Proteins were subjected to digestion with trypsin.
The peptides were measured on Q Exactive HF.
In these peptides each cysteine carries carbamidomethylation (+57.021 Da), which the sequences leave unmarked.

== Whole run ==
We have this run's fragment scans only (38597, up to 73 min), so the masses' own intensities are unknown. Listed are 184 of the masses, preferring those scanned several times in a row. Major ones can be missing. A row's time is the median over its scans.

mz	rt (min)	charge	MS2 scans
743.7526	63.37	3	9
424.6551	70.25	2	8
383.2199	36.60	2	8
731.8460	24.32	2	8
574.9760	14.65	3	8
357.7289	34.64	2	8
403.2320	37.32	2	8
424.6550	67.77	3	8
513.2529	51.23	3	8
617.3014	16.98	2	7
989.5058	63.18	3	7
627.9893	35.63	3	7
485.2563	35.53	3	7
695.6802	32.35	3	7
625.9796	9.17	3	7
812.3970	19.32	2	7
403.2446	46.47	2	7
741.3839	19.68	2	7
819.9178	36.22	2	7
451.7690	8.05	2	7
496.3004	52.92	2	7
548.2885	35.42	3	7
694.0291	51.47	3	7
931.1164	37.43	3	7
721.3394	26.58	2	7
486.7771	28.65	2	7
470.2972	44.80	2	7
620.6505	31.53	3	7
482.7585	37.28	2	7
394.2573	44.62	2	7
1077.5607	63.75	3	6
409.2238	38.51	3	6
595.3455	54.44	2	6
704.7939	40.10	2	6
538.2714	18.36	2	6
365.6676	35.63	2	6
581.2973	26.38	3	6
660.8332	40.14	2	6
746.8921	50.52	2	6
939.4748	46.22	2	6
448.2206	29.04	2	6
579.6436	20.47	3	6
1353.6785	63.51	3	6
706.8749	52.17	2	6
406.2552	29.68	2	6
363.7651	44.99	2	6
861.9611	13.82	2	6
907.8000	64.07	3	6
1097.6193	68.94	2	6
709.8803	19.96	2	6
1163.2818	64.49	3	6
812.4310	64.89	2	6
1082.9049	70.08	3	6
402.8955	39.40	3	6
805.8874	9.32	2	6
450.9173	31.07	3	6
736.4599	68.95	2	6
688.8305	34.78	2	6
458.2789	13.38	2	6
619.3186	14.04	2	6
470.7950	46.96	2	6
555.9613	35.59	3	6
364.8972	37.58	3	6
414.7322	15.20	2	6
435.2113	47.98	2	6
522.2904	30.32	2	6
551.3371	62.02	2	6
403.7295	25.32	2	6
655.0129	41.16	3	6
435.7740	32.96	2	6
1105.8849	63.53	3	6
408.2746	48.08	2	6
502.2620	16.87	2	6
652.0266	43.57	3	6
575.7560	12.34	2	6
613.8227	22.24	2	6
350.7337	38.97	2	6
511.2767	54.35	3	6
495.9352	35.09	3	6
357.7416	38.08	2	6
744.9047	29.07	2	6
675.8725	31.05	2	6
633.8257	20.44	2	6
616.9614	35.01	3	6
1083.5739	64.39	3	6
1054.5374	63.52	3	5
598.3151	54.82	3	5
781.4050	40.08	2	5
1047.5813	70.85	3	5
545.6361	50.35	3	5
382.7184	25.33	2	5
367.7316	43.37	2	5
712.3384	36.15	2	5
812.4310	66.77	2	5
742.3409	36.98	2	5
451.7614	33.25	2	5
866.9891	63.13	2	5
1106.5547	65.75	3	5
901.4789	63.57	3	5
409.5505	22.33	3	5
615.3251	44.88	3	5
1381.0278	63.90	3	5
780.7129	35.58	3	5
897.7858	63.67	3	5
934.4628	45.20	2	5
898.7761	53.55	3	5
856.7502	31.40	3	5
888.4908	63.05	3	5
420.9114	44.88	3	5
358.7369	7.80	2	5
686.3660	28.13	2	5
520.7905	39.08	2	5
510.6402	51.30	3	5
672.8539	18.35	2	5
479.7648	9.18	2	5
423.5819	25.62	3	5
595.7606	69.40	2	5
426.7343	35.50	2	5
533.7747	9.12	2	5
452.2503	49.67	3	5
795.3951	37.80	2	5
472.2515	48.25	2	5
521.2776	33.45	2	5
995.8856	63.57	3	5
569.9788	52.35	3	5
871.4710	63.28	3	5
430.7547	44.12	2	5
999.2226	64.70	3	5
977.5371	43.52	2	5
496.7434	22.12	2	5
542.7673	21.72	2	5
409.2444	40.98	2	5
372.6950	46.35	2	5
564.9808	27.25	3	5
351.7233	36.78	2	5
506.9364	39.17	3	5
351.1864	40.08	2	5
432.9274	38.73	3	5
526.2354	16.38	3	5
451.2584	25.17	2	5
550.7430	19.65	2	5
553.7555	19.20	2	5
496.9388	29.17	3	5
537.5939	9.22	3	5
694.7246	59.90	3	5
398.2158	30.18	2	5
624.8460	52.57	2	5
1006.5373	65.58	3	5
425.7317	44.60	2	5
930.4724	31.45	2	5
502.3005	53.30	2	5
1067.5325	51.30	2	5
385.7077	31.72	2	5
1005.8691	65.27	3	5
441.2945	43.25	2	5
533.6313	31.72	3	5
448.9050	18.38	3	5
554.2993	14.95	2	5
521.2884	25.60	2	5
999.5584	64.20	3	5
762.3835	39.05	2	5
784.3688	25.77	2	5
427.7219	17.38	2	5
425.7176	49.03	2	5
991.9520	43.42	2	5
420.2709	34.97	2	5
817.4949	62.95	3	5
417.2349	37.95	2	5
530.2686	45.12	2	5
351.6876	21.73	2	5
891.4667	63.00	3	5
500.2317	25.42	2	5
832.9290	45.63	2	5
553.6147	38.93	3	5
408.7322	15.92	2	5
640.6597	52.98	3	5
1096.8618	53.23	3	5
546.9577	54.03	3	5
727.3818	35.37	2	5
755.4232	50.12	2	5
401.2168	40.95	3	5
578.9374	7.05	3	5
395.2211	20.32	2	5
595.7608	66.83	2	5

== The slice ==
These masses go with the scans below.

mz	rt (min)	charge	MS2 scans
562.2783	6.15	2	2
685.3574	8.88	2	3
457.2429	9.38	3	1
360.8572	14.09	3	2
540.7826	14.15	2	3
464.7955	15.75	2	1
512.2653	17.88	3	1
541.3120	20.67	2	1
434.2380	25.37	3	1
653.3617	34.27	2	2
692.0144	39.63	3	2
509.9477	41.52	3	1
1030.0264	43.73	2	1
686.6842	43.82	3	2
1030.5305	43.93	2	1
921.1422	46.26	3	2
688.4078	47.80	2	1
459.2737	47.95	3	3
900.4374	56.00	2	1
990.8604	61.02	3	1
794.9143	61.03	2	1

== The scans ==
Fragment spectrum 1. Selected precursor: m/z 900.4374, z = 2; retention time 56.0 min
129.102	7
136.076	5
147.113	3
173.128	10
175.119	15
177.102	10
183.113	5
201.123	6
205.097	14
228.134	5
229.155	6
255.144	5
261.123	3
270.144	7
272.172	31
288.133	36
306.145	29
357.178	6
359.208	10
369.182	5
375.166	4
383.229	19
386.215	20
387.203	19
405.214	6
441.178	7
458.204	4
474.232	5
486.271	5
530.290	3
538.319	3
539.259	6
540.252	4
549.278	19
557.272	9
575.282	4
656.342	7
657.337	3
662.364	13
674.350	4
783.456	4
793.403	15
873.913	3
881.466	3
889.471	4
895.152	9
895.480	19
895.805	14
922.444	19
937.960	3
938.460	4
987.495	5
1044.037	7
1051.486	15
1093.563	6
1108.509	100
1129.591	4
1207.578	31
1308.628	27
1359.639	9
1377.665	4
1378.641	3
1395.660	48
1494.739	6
Interpretation: GFTVSTVGEEMLYNPR (confidence 99%)
Fragment ions:
136.076: imm Y
173.128: int. TV-CO
175.119: y_1
177.102: a_2
183.113: int. TV-H2O
201.123: int. TV
205.097: b_2
255.144: y_2-NH3
272.172: y_2
288.133: b_3-H2O
306.145: b_3
375.166: int. YNP
386.215: y_3
387.203: b_4-H2O
405.214: b_4
474.232: b_5-H2O
549.278: y_4
575.282: b_6-H2O
662.364: y_5
674.350: b_7-H2O
793.403: y_6
922.444: y_7
1051.486: y_8
1108.509: y_9
1207.578: y_10
1308.628: y_11
1378.641: y_12-NH3
1395.660: y_12
1494.739: y_13

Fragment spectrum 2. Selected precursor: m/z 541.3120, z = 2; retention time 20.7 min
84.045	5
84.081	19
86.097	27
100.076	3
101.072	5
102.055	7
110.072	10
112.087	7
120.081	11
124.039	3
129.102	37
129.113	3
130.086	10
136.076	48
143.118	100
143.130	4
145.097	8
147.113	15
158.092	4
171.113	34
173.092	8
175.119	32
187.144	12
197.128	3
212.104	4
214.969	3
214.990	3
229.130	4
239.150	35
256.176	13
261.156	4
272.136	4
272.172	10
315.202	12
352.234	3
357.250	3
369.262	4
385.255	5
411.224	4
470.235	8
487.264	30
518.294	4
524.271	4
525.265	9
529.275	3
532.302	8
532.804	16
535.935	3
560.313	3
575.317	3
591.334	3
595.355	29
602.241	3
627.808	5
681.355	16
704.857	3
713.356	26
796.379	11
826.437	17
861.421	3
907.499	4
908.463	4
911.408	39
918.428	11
Interpretation: VRIPEPTNR (confidence 45%)
Fragment ions:
84.045: imm E-H2O
86.097: imm L/I
102.055: imm E
112.087: imm R-NH3
129.113: imm R
158.092: y_1-NH3
175.119: y_1
239.150: b_2-NH3
256.176: b_2
272.136: y_2-NH3
352.234: b_3-NH3
369.262: b_3
470.235: y_4-NH3
487.264: y_4
532.302: parent-H2O++
595.355: b_5
713.356: y_6
826.437: y_7
907.499: b_8
Apparently also in the isolation window: AVDDGVNTYK [z=2] - y_1 147.113, b_2 171.113, y_3 411.224, y_4 525.265, y_6 681.355, y_7 796.379, y_8 911.408

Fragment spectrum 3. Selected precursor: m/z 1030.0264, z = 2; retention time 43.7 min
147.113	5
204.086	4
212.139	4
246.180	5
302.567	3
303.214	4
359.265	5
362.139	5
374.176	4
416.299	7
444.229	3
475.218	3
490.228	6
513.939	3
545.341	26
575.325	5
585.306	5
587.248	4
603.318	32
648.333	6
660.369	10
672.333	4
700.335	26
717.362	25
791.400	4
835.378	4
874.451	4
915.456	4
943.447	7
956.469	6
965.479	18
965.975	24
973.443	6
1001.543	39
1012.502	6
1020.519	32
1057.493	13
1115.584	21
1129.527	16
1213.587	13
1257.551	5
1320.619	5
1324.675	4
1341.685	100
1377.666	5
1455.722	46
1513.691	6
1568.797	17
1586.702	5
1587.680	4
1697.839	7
Interpretation: KTMEINPENPIMDELRK via the M+1 peak (confidence 99%)
Fragment ions:
147.113: y_1
212.139: b_2-H2O
303.214: y_2
362.139: int. TME
374.176: int. MEI
416.299: y_3
475.218: int. TMEI
490.228: b_4
545.341: y_4
575.325: a_5
585.306: b_5-H2O
603.318: b_5
660.369: y_5
700.335: b_6-NH3
717.362: b_6
791.400: y_6
915.456: a_8
943.447: b_8
956.469: b_16++
965.479: y_16++
965.975: y_16++ isotope
1001.543: y_8
1020.519: parent-H2O++
1057.493: b_9
1115.584: y_9
1324.675: y_11-NH3
1341.685: y_11
1455.722: y_12
1513.691: b_13
1568.797: y_13
1697.839: y_14

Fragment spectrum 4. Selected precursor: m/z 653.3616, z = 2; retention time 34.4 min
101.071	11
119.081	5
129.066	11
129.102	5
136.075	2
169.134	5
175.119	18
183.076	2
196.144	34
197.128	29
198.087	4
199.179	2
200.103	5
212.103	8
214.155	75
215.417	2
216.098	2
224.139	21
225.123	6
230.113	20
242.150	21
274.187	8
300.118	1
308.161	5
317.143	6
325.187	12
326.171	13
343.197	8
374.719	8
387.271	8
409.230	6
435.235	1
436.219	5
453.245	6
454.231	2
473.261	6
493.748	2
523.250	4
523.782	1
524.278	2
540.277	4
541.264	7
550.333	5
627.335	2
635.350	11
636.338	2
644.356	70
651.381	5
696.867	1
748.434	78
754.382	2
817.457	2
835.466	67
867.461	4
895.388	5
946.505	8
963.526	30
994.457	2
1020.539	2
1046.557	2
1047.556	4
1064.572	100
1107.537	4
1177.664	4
Interpretation: QITQSPTYIVR (confidence 99%)
Fragment ions:
101.071: a_1
136.075: imm Y
175.119: y_1
198.087: int. QS-H2O
212.103: int. TQ-H2O
214.155: a_2
216.098: int. QS
224.139: b_2-H2O
225.123: b_2-NH3
230.113: int. TQ
242.150: b_2
274.187: y_2
317.143: int. TQS
325.187: b_3-H2O
326.171: b_3-NH3
343.197: b_3
374.719: y_6++
387.271: y_3
409.230: y_7-H2O++
453.245: b_4-H2O
454.231: b_4-NH3
473.261: y_8-H2O++
523.782: y_9-H2O++
524.278: y_9-NH3++
540.277: b_5-H2O
541.264: b_5-NH3
550.333: y_4
644.356: parent-H2O++
651.381: y_5
748.434: y_6
817.457: y_7-H2O
835.466: y_7
946.505: y_8-NH3
963.526: y_8
1046.557: y_9-H2O
1064.572: y_9
1177.664: y_10

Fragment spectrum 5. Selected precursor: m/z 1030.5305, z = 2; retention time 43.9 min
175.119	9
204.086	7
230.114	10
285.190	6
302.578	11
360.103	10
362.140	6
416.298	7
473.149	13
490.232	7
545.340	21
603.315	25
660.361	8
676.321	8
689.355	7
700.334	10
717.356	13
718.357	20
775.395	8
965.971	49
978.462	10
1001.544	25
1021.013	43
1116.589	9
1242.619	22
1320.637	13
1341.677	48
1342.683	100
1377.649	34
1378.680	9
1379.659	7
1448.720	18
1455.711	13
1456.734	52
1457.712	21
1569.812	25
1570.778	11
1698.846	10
Interpretation: KTMEINPENPIMDELRK via the M+2 peak (confidence 90%)
Fragment ions:
416.298: y_3
490.232: b_4
545.340: y_4
603.315: b_5
660.361: y_5
700.334: b_6-NH3
717.356: b_6
718.357: b_6 isotope
1001.544: y_8
1021.013: parent-NH3++
1341.677: y_11
1342.683: y_11 isotope
1455.711: y_12

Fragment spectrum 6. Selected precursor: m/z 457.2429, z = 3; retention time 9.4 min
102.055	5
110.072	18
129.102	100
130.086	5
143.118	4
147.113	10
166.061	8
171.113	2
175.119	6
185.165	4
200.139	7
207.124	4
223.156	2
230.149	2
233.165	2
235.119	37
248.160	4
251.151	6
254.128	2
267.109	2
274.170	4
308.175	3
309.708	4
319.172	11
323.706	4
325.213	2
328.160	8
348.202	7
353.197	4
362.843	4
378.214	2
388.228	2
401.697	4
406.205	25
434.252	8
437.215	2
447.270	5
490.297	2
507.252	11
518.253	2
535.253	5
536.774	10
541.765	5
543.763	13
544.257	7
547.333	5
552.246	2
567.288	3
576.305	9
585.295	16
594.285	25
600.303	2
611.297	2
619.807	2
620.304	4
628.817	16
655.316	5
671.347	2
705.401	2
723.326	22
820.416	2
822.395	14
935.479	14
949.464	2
Interpretation: LGIHEDSQNKTK (confidence 99%)
Fragment ions:
102.055: imm E
110.072: imm H
129.102: y_1-H2O
130.086: y_1-NH3
143.118: a_2
147.113: y_1
171.113: b_2
230.149: y_2-H2O
248.160: y_2
353.197: y_6++
362.843: y_9+++
490.297: y_4
535.253: y_9-NH3++
543.763: y_9++
600.303: y_10++
619.807: y_11-H2O++
620.304: y_11-NH3++
628.817: y_11++
705.401: y_6
820.416: y_7
949.464: y_8

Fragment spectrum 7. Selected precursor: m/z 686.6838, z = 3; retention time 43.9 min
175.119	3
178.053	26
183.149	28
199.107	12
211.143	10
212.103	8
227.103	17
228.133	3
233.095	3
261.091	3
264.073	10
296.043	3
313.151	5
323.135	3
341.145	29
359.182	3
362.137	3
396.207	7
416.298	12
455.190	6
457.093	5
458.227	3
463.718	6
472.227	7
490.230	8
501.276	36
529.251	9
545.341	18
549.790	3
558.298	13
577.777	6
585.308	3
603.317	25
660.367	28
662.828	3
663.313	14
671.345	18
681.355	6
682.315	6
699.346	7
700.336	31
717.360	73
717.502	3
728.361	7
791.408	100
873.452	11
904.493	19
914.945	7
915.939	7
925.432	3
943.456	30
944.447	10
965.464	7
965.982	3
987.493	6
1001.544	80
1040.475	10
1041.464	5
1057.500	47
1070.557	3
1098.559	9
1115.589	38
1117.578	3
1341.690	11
Interpretation: KTMEINPENPIMDELRK (confidence 99%)
Fragment ions:
183.149: int. PI-CO
199.107: int. PE-CO
211.143: int. PI
212.103: int. NP
227.103: int. PE
228.133: int. IN
233.095: int. TM
261.091: int. ME
323.135: int. NPE-H2O
341.145: int. NPE
359.182: b_6++
362.137: int. TME
396.207: y_6++
416.298: y_3
455.190: int. NPEN
463.718: b_8-NH3++
472.227: b_8++
490.230: b_4
501.276: y_8++
529.251: b_9++
545.341: y_4
558.298: y_9++
577.777: b_10++
585.308: b_5-H2O
603.317: b_5
660.367: y_5
662.828: y_11-NH3++
671.345: y_11++
699.346: b_6-H2O
700.336: b_6-NH3
717.360: b_6
728.361: y_12++
791.408: y_6
904.493: y_7
914.945: y_15++
943.456: b_8
1001.544: y_8
1040.475: b_9-NH3
1057.500: b_9
1098.559: y_9-NH3
1115.589: y_9
1341.690: y_11

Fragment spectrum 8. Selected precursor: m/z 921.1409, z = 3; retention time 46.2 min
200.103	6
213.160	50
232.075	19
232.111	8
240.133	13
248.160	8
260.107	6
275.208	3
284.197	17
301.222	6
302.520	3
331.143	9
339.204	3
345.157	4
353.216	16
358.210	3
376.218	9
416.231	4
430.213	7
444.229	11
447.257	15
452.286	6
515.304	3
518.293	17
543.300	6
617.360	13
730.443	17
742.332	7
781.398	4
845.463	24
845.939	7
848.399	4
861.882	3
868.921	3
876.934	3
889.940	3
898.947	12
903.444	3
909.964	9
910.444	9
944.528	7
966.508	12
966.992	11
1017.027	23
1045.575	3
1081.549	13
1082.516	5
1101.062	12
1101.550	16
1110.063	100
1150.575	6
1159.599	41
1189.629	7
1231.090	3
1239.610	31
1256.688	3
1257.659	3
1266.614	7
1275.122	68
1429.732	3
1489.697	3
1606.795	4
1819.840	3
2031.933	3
Interpretation: VIACVGETLEQRESGSTIDVVAAQTK (confidence 99%)
Fragment ions:
200.103: int. AQ
213.160: b_2
232.075: int. AC
232.111: int. CV-CO
248.160: y_2
260.107: int. CV
284.197: b_3
331.143: int. ACV
345.157: int. IAC
358.210: y_3-H2O
376.218: y_3
416.231: y_8++
444.229: b_4
447.257: y_4
518.293: y_5
543.300: b_5
617.360: y_6
781.398: y_15++
909.964: y_17++
944.528: y_9
966.508: y_18++
1017.027: y_19++
1045.575: y_10
1081.549: y_20++
1101.062: y_21-H2O++
1101.550: y_21-NH3++
1110.063: y_21++
1150.575: y_22-H2O++
1159.599: y_22++
1189.629: y_12
1231.090: y_23-NH3++
1239.610: y_23++
1266.614: y_24-NH3++
1275.122: y_24++

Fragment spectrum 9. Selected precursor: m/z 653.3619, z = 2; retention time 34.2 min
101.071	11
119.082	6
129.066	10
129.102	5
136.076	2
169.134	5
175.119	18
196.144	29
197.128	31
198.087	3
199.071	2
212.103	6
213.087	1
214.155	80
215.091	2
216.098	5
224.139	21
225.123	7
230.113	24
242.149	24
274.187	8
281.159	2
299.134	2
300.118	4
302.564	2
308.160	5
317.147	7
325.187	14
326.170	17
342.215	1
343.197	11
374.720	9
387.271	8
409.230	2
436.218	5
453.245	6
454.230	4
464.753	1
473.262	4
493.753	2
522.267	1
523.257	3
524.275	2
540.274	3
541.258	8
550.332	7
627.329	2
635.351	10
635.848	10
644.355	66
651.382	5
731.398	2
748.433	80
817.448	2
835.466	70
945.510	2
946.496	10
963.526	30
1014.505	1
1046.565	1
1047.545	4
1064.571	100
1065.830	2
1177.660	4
Same precursor as scan 4 and at about the same time. The peaks in common include scan 4's y_4, y_5, y_6, y_6++, y_7, y_8, y_9 and y_10.
Interpretation: QITQSPTYIVR (confidence 99%)
Fragment ions:
101.071: a_1
136.076: imm Y
175.119: y_1
198.087: int. QS-H2O
212.103: int. TQ-H2O
214.155: a_2
216.098: int. QS
224.139: b_2-H2O
225.123: b_2-NH3
230.113: int. TQ
242.149: b_2
274.187: y_2
299.134: int. TQS-H2O
317.147: int. TQS
325.187: b_3-H2O
326.170: b_3-NH3
343.197: b_3
374.720: y_6++
387.271: y_3
409.230: y_7-H2O++
453.245: b_4-H2O
454.230: b_4-NH3
473.262: y_8-H2O++
524.275: y_9-NH3++
540.274: b_5-H2O
541.258: b_5-NH3
550.332: y_4
644.355: parent-H2O++
651.382: y_5
748.433: y_6
817.448: y_7-H2O
835.466: y_7
945.510: y_8-H2O
946.496: y_8-NH3
963.526: y_8
1046.565: y_9-H2O
1047.545: y_9-NH3
1064.571: y_9
1177.660: y_10

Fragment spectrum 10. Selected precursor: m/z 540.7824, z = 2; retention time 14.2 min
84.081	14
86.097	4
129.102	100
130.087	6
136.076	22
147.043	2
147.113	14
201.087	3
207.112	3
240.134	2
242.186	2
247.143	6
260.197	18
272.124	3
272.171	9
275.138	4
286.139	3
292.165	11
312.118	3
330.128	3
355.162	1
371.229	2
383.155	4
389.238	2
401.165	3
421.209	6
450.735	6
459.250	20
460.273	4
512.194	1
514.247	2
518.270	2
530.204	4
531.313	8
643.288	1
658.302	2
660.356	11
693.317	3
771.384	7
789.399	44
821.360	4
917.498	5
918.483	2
Interpretation: YKEEAAELK (confidence 99%)
Fragment ions:
84.081: imm K-NH3
86.097: imm L/I
129.102: y_1-H2O
130.087: y_1-NH3
136.076: imm Y
147.113: y_1
201.087: int. EA
242.186: y_2-H2O
260.197: y_2
272.124: int. EAA
275.138: b_2-NH3
292.165: b_2
312.118: int. EEA-H2O
330.128: int. EEA
371.229: y_3-H2O
389.238: y_3
401.165: int. EEAA
421.209: b_3
450.735: y_8-NH3++
459.250: y_8++
460.273: y_4
531.313: y_5
660.356: y_6
771.384: y_7-H2O
789.399: y_7
821.360: b_7
917.498: y_8

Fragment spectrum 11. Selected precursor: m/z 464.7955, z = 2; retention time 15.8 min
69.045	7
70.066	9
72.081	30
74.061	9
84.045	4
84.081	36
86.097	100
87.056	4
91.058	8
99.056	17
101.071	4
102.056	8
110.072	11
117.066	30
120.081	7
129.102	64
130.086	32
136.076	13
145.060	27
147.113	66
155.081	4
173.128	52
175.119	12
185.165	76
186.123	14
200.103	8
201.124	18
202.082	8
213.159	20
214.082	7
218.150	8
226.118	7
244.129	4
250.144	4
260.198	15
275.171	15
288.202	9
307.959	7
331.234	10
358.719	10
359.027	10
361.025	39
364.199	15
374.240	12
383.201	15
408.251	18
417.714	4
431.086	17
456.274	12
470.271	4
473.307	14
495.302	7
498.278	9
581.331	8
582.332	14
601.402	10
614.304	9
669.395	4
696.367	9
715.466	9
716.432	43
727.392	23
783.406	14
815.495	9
Interpretation: IVDKVVGAK (confidence 50%); LVDKVVGAK (confidence 50%)
Fragment ions, taking the likeliest candidate:
72.081: imm V
84.081: imm K-NH3
86.097: imm L/I
129.102: y_1-H2O
130.086: y_1-NH3
147.113: y_1
185.165: a_2
201.124: y_2-NH3
213.159: b_2
218.150: y_2
244.129: int. DK
275.171: y_3
358.719: y_7++
374.240: y_4
408.251: y_8++
473.307: y_5
601.402: y_6
716.432: y_7
815.495: y_8

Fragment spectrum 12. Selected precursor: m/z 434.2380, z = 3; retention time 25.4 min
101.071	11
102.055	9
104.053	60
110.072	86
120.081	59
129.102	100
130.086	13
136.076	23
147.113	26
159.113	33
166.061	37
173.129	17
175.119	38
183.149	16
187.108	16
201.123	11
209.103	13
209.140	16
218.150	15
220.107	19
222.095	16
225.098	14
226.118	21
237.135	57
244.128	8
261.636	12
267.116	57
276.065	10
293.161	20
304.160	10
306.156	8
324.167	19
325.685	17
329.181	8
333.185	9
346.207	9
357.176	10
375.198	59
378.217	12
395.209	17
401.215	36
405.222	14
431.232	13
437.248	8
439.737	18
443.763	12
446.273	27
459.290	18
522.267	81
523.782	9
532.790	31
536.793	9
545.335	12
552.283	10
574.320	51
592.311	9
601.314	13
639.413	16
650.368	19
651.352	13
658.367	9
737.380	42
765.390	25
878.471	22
Interpretation: VHSVIDKFAER (confidence 99%)
Fragment ions:
102.055: imm E
110.072: imm H
120.081: imm F
159.113: int. SV-CO
175.119: y_1
187.108: int. SV
209.140: a_2
225.098: int. HS
237.135: b_2
244.128: int. DK
261.636: y_4++
304.160: y_2
306.156: b_3-H2O
324.167: b_3
325.685: y_5++
375.198: y_3
401.215: y_10+++
405.222: b_4-H2O
431.232: y_7-NH3++
437.248: int. HSVI
439.737: y_7++
522.267: y_4
523.782: y_9-H2O++
532.790: y_9++
592.311: y_10-H2O++
601.314: y_10++
650.368: y_5
651.352: b_6
765.390: y_6
878.471: y_7

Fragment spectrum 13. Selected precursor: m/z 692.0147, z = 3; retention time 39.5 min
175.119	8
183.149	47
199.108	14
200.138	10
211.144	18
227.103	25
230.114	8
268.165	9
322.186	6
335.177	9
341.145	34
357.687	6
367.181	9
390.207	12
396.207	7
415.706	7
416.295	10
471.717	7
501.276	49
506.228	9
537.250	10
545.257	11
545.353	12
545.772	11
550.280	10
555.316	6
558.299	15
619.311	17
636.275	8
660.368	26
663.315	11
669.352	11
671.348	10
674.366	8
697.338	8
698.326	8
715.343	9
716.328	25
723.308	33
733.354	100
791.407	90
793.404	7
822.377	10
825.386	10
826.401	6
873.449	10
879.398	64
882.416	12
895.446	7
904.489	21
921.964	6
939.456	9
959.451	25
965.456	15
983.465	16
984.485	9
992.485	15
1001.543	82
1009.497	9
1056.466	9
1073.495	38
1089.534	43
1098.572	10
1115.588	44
Against scan 7, this peptide measures about 15.99 Da heavier. Recurring here: that scan's y_6, y_6++, y_7, y_8, y_8++, y_9, y_9++ and y_11++. Moved by the same mass, divided by the ion's charge: that scan's b_4 to 506.228, b_5 to 619.311, b_6 to 733.354, b_6++ to 367.181, b_8 to 959.451.
Interpretation: KTM(ox)EINPENPIMDELRK (confidence 99%)
Fragment ions:
183.149: int. PI-CO
199.108: int. PE-CO
200.138: y_3-NH3++
211.144: int. PI
227.103: int. PE
341.145: int. NPE
367.181: b_6++
396.207: y_6++
415.706: b_7++
416.295: y_3
471.717: b_8-NH3++
501.276: y_8++
506.228: b_4
537.250: b_9++
555.316: b_5-CH4SO
558.299: y_9++
619.311: b_5
660.368: y_5
669.352: b_6-CH4SO
671.348: y_11++
715.343: b_6-H2O
716.328: b_6-NH3
733.354: b_6
791.407: y_6
895.446: b_8-CH4SO
904.489: y_7
959.451: b_8
1001.543: y_8
1009.497: b_9-CH4SO
1056.466: b_9-NH3
1073.495: b_9
1115.588: y_9

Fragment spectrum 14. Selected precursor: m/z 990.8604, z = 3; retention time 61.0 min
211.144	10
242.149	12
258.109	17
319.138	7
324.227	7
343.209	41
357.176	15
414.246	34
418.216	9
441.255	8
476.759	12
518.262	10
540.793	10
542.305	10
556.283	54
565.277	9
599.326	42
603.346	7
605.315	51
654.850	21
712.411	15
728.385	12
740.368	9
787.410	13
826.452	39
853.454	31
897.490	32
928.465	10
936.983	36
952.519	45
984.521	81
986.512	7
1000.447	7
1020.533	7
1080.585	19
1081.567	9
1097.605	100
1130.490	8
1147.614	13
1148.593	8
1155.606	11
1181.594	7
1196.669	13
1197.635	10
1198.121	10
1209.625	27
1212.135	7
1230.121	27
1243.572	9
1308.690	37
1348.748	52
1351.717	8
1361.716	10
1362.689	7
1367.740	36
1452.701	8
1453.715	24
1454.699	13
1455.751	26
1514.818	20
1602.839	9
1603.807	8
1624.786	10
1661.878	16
Interpretation: RANVDPSLVQEVFFGNVLSANLGQAPAR via the M+1 peak (confidence 90%)
Fragment ions:
258.109: int. QE
319.138: int. FGN
343.209: y_3
357.176: int. VQE
414.246: y_4
441.255: b_4
476.759: b_9++
540.793: b_10++
542.305: y_5
556.283: b_5
599.326: y_6
605.315: b_11++
654.850: b_12++
712.411: y_7
728.385: b_13++
740.368: b_7
826.452: y_8
853.454: b_8
897.490: y_9
928.465: b_17-NH3++
936.983: b_17++
952.519: b_9
984.521: y_10
1080.585: b_10
1097.605: y_11
1196.669: y_12
1209.625: b_11
1308.690: b_12
1367.740: y_14
1455.751: b_13
1514.818: y_15
1602.839: b_14
1661.878: y_16

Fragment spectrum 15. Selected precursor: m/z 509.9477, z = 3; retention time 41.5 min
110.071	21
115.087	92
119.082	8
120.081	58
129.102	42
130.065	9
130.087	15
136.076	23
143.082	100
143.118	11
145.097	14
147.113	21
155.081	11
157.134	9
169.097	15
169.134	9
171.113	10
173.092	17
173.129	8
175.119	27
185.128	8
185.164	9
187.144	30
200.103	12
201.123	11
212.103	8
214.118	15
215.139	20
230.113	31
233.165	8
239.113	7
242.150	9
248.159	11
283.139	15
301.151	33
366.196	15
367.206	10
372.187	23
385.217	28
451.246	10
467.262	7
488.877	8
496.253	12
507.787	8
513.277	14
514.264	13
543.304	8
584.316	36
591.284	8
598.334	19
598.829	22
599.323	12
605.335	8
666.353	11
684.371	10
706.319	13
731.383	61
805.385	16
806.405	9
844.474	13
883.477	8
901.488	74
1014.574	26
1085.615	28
Interpretation: AAATQALGLFAQHTK (confidence 99%)
Fragment ions:
110.071: imm H
115.087: a_2
120.081: imm F
129.102: y_1-H2O
130.087: y_1-NH3
143.082: b_2
143.118: int. LG-CO
145.097: int. AT-CO
147.113: y_1
155.081: int. AT-H2O
157.134: int. AL-CO
171.113: int. LG
173.092: int. AT
185.128: int. AL
200.103: int. QA
212.103: int. TQ-H2O
214.118: b_3
230.113: int. TQ
239.113: int. HT
242.150: int. ALG
248.159: y_2
283.139: int. ATQ-H2O
301.151: int. ATQ
366.196: y_6++
367.206: y_3-H2O
372.187: int. AATQ
385.217: y_3
451.246: y_8++
496.253: b_6-H2O
507.787: y_9++
513.277: y_4
514.264: b_6
543.304: y_10++
584.316: y_5
598.334: y_11-H2O++
598.829: y_11-NH3++
666.353: b_8-H2O
684.371: b_8
731.383: y_6
844.474: y_7
883.477: y_8-H2O
901.488: y_8
1014.574: y_9
1085.615: y_10

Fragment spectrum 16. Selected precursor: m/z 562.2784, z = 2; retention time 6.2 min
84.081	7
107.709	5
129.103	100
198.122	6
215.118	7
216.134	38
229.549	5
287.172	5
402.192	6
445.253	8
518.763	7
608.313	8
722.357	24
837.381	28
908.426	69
Interpretation: SKADNYAAQR (confidence 99%)
Fragment ions:
84.081: imm K-NH3
198.122: b_2-H2O
216.134: b_2
287.172: b_3
402.192: b_4
445.253: y_4
518.763: y_9++
608.313: y_5
722.357: y_6
837.381: y_7
908.426: y_8

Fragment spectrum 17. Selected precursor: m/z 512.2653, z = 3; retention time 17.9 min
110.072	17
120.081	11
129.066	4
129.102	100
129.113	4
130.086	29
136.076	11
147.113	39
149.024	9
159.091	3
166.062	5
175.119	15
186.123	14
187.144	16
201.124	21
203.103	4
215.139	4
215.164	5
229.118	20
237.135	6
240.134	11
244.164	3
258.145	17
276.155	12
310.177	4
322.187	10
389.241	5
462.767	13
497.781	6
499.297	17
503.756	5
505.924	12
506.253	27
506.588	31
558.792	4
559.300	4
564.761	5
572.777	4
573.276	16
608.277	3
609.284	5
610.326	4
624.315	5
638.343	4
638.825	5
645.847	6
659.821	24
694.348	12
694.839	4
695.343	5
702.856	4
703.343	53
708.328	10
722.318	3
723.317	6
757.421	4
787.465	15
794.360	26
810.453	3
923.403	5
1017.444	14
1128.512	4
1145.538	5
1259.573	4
Interpretation: KSSDREEIAEIEK via the M+1 peak (confidence 99%)
Fragment ions:
129.102: y_1-H2O
129.113: imm R
130.086: y_1-NH3
147.113: y_1
258.145: y_2-H2O
276.155: y_2
389.241: y_3
505.924: parent-H2O+++
506.253: parent-NH3+++
506.588: parent-NH3+++ isotope
558.792: y_9++
564.761: b_10-NH3++
573.276: b_10++
659.821: y_11++
694.348: b_12++
694.839: y_12-NH3++
695.343: y_12-NH3++ isotope
703.343: b_6
1128.512: b_10-NH3
1145.538: b_10

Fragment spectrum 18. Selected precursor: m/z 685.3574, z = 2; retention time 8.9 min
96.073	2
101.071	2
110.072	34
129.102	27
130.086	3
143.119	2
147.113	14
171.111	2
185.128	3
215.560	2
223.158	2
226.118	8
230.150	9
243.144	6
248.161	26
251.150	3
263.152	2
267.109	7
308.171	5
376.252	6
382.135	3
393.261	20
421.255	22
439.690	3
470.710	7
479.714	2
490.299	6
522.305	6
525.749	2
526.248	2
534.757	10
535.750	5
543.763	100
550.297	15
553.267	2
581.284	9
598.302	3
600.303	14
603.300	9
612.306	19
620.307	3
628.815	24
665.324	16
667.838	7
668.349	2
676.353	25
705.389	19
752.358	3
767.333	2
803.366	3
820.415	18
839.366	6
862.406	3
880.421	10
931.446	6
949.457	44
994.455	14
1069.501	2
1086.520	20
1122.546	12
The same neutral mass as scan 6, in a different charge state. The peaks in common include scan 6's y_2, y_4, y_6, y_7, y_8, y_9++, y_10++ and y_11++.
Interpretation: LGIHEDSQNKTK (confidence 99%)
Fragment ions:
101.071: imm Q
110.072: imm H
129.102: y_1-H2O
130.086: y_1-NH3
143.119: a_2
147.113: y_1
171.111: b_2
230.150: y_2-H2O
243.144: int. NK
248.161: y_2
251.150: int. IH
267.109: int. HE
308.171: int. GIH
376.252: y_3
382.135: int. HED
393.261: a_4
421.255: b_4
490.299: y_4
522.305: a_5
534.757: y_9-H2O++
543.763: y_9++
550.297: b_5
553.267: b_10-NH3++
600.303: y_10++
603.300: b_11-H2O++
612.306: b_11++
620.307: y_11-NH3++
628.815: y_11++
665.324: b_6
676.353: parent-H2O++
705.389: y_6
752.358: b_7
820.415: y_7
862.406: b_8-H2O
880.421: b_8
931.446: y_8-H2O
949.457: y_8
994.455: b_9
1069.501: y_9-NH3
1086.520: y_9
1122.546: b_10

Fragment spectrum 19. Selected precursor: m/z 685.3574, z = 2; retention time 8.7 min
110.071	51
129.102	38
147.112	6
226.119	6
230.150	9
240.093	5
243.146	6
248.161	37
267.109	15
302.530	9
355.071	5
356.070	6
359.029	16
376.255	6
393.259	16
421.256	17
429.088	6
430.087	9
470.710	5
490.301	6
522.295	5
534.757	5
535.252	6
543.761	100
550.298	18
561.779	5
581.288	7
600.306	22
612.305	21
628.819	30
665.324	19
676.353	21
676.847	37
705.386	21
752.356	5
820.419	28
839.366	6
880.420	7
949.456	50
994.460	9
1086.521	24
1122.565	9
The same precursor as scan 18 and at about the same time. Shared peaks include scan 18's y_4, y_6, y_7, y_8, y_9, y_9++, y_10++ and y_11++.
Interpretation: LGIHEDSQNKTK (confidence 99%)
Fragment ions:
110.071: imm H
129.102: y_1-H2O
147.112: y_1
230.150: y_2-H2O
243.146: int. NK
248.161: y_2
267.109: int. HE
376.255: y_3
393.259: a_4
421.256: b_4
490.301: y_4
534.757: y_9-H2O++
535.252: y_9-NH3++
543.761: y_9++
550.298: b_5
561.779: b_10++
600.306: y_10++
612.305: b_11++
628.819: y_11++
665.324: b_6
676.353: parent-H2O++
676.847: parent-NH3++
705.386: y_6
752.356: b_7
820.419: y_7
880.420: b_8
949.456: y_8
994.460: b_9
1086.521: y_9
1122.565: b_10

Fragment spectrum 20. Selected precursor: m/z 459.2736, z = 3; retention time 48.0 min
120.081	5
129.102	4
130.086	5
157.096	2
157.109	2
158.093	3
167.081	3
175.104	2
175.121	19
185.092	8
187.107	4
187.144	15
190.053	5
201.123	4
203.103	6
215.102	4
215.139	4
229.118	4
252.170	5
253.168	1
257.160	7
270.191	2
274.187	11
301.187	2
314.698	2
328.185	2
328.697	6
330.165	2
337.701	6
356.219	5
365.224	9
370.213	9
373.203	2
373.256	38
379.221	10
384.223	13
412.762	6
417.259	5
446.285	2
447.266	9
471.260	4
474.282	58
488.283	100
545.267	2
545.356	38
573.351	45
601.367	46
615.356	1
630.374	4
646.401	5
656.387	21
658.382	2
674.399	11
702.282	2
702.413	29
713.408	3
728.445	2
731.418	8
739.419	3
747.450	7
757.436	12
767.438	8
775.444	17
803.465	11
Interpretation: RLFGVTTLDVVR (confidence 99%)
Fragment ions:
120.081: imm F
129.102: int. GV-CO
157.096: int. GV
157.109: y_1-H2O
158.093: y_1-NH3
175.121: y_1
185.092: int. TT-H2O
187.107: int. DV-CO
187.144: int. TL-CO
201.123: int. VT
203.103: int. TT
215.102: int. DV
215.139: int. TL
229.118: int. LD
253.168: b_2-NH3
257.160: y_2-NH3
270.191: b_2
274.187: y_2
301.187: y_5++
328.185: int. LDV
328.697: b_6-H2O++
330.165: int. TLD
337.701: b_6++
373.256: y_3
379.221: b_7-H2O++
417.259: b_3
446.285: a_4
471.260: y_4-NH3
474.282: b_4
488.283: y_4
545.356: a_5
573.351: b_5
601.367: y_5
646.401: a_6
656.387: b_6-H2O
674.399: b_6
702.413: y_6
747.450: a_7
757.436: b_7-H2O
775.444: b_7
803.465: y_7

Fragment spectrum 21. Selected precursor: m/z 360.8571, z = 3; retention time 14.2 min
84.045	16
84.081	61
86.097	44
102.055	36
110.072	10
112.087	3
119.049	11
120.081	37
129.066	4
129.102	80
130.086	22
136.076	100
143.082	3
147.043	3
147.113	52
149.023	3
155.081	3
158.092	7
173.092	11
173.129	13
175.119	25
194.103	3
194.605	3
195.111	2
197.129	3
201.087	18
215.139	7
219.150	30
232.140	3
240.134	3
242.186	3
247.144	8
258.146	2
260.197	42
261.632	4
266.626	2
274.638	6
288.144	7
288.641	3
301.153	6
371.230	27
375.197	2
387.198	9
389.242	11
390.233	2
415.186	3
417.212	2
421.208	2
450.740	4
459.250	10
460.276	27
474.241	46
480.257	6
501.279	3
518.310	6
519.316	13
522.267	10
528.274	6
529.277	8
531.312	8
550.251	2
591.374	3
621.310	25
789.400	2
Same neutral mass as scan 10, in a different charge state and at about the same time. The peaks in common include scan 10's b_3, y_1, y_2, y_3, y_4, y_5, y_7 and y_8++.
Interpretation: YKEEAAELK (confidence 99%)
Fragment ions:
84.045: imm E-H2O
84.081: imm K-NH3
86.097: imm L/I
102.055: imm E
129.102: y_1-H2O
130.086: y_1-NH3
136.076: imm Y
147.113: y_1
242.186: y_2-H2O
260.197: y_2
266.626: b_4-H2O++
371.230: y_3-H2O
389.242: y_3
421.208: b_3
450.740: y_8-NH3++
459.250: y_8++
460.276: y_4
531.312: y_5
550.251: b_4
789.400: y_7

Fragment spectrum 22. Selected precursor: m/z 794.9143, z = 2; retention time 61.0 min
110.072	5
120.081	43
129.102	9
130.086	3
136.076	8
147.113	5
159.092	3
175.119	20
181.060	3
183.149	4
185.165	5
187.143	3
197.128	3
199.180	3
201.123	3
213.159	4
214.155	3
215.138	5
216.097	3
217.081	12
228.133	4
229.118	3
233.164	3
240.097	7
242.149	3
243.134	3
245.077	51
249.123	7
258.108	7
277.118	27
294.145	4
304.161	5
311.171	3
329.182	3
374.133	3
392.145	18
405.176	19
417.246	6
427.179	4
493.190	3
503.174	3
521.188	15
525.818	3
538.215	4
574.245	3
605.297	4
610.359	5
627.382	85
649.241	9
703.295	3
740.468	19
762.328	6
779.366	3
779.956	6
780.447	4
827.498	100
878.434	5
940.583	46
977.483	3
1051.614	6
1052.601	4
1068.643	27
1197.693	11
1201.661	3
Interpretation: DEFEQLSLPILER (confidence 99%)
Fragment ions:
120.081: imm F
175.119: y_1
201.123: int. LS
214.155: int. QL-CO
215.138: int. LE-CO
217.081: a_2
240.097: int. EQ-H2O
242.149: int. QL
243.134: int. LE
245.077: b_2
249.123: int. EF-CO
258.108: int. EQ
277.118: int. EF
304.161: y_2
311.171: int. QLS-H2O
329.182: int. QLS
374.133: b_3-H2O
392.145: b_3
405.176: int. FEQ
417.246: y_3
493.190: a_4
503.174: b_4-H2O
521.188: b_4
525.818: y_9-H2O++
610.359: y_5-NH3
627.382: y_5
649.241: b_5
740.468: y_6
762.328: b_6
827.498: y_7
940.583: y_8
1051.614: y_9-NH3
1068.643: y_9
1197.693: y_10

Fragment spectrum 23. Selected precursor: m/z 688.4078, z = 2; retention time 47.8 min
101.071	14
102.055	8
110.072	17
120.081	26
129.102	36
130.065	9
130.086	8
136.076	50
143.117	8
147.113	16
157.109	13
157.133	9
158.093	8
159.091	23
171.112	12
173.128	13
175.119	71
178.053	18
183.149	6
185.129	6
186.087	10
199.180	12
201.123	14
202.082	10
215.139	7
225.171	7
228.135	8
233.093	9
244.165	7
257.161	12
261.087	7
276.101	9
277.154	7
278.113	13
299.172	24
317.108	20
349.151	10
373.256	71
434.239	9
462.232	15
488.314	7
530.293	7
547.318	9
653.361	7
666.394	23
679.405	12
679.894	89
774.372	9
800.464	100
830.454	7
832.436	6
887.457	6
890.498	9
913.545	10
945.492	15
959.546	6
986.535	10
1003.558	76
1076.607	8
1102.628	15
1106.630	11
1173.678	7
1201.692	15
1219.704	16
Interpretation: RLFGVTTLDVVR (confidence 99%)
Fragment ions:
120.081: imm F
157.109: y_1-H2O
158.093: y_1-NH3
175.119: y_1
257.161: y_2-NH3
373.256: y_3
679.405: parent-H2O++
679.894: parent-NH3++
959.546: y_9
986.535: b_9-NH3
1003.558: b_9
1102.628: b_10
1106.630: y_10
1201.692: b_11
1219.704: y_11

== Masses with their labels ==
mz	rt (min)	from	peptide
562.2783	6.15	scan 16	SKADNYAAQR
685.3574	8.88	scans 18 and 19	LGIHEDSQNKTK
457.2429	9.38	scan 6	LGIHEDSQNKTK
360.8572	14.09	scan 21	YKEEAAELK
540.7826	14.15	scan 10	YKEEAAELK
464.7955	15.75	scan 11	IVDKVVGAK (I or L uncertain)
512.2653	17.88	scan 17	KSSDREEIAEIEK via the M+1 peak
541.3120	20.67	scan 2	VRIPEPTNR (only a guess)
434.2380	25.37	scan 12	VHSVIDKFAER
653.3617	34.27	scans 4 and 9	QITQSPTYIVR
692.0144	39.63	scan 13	KTM(ox)EINPENPIMDELRK
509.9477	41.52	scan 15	AAATQALGLFAQHTK
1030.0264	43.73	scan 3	KTMEINPENPIMDELRK via the M+1 peak
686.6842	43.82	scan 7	KTMEINPENPIMDELRK
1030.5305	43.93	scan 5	KTMEINPENPIMDELRK via the M+2 peak
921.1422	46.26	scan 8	VIACVGETLEQRESGSTIDVVAAQTK
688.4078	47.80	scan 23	RLFGVTTLDVVR
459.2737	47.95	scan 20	RLFGVTTLDVVR
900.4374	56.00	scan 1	GFTVSTVGEEMLYNPR
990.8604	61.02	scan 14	RANVDPSLVQEVFFGNVLSANLGQAPAR via the M+1 peak
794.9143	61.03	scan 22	DEFEQLSLPILER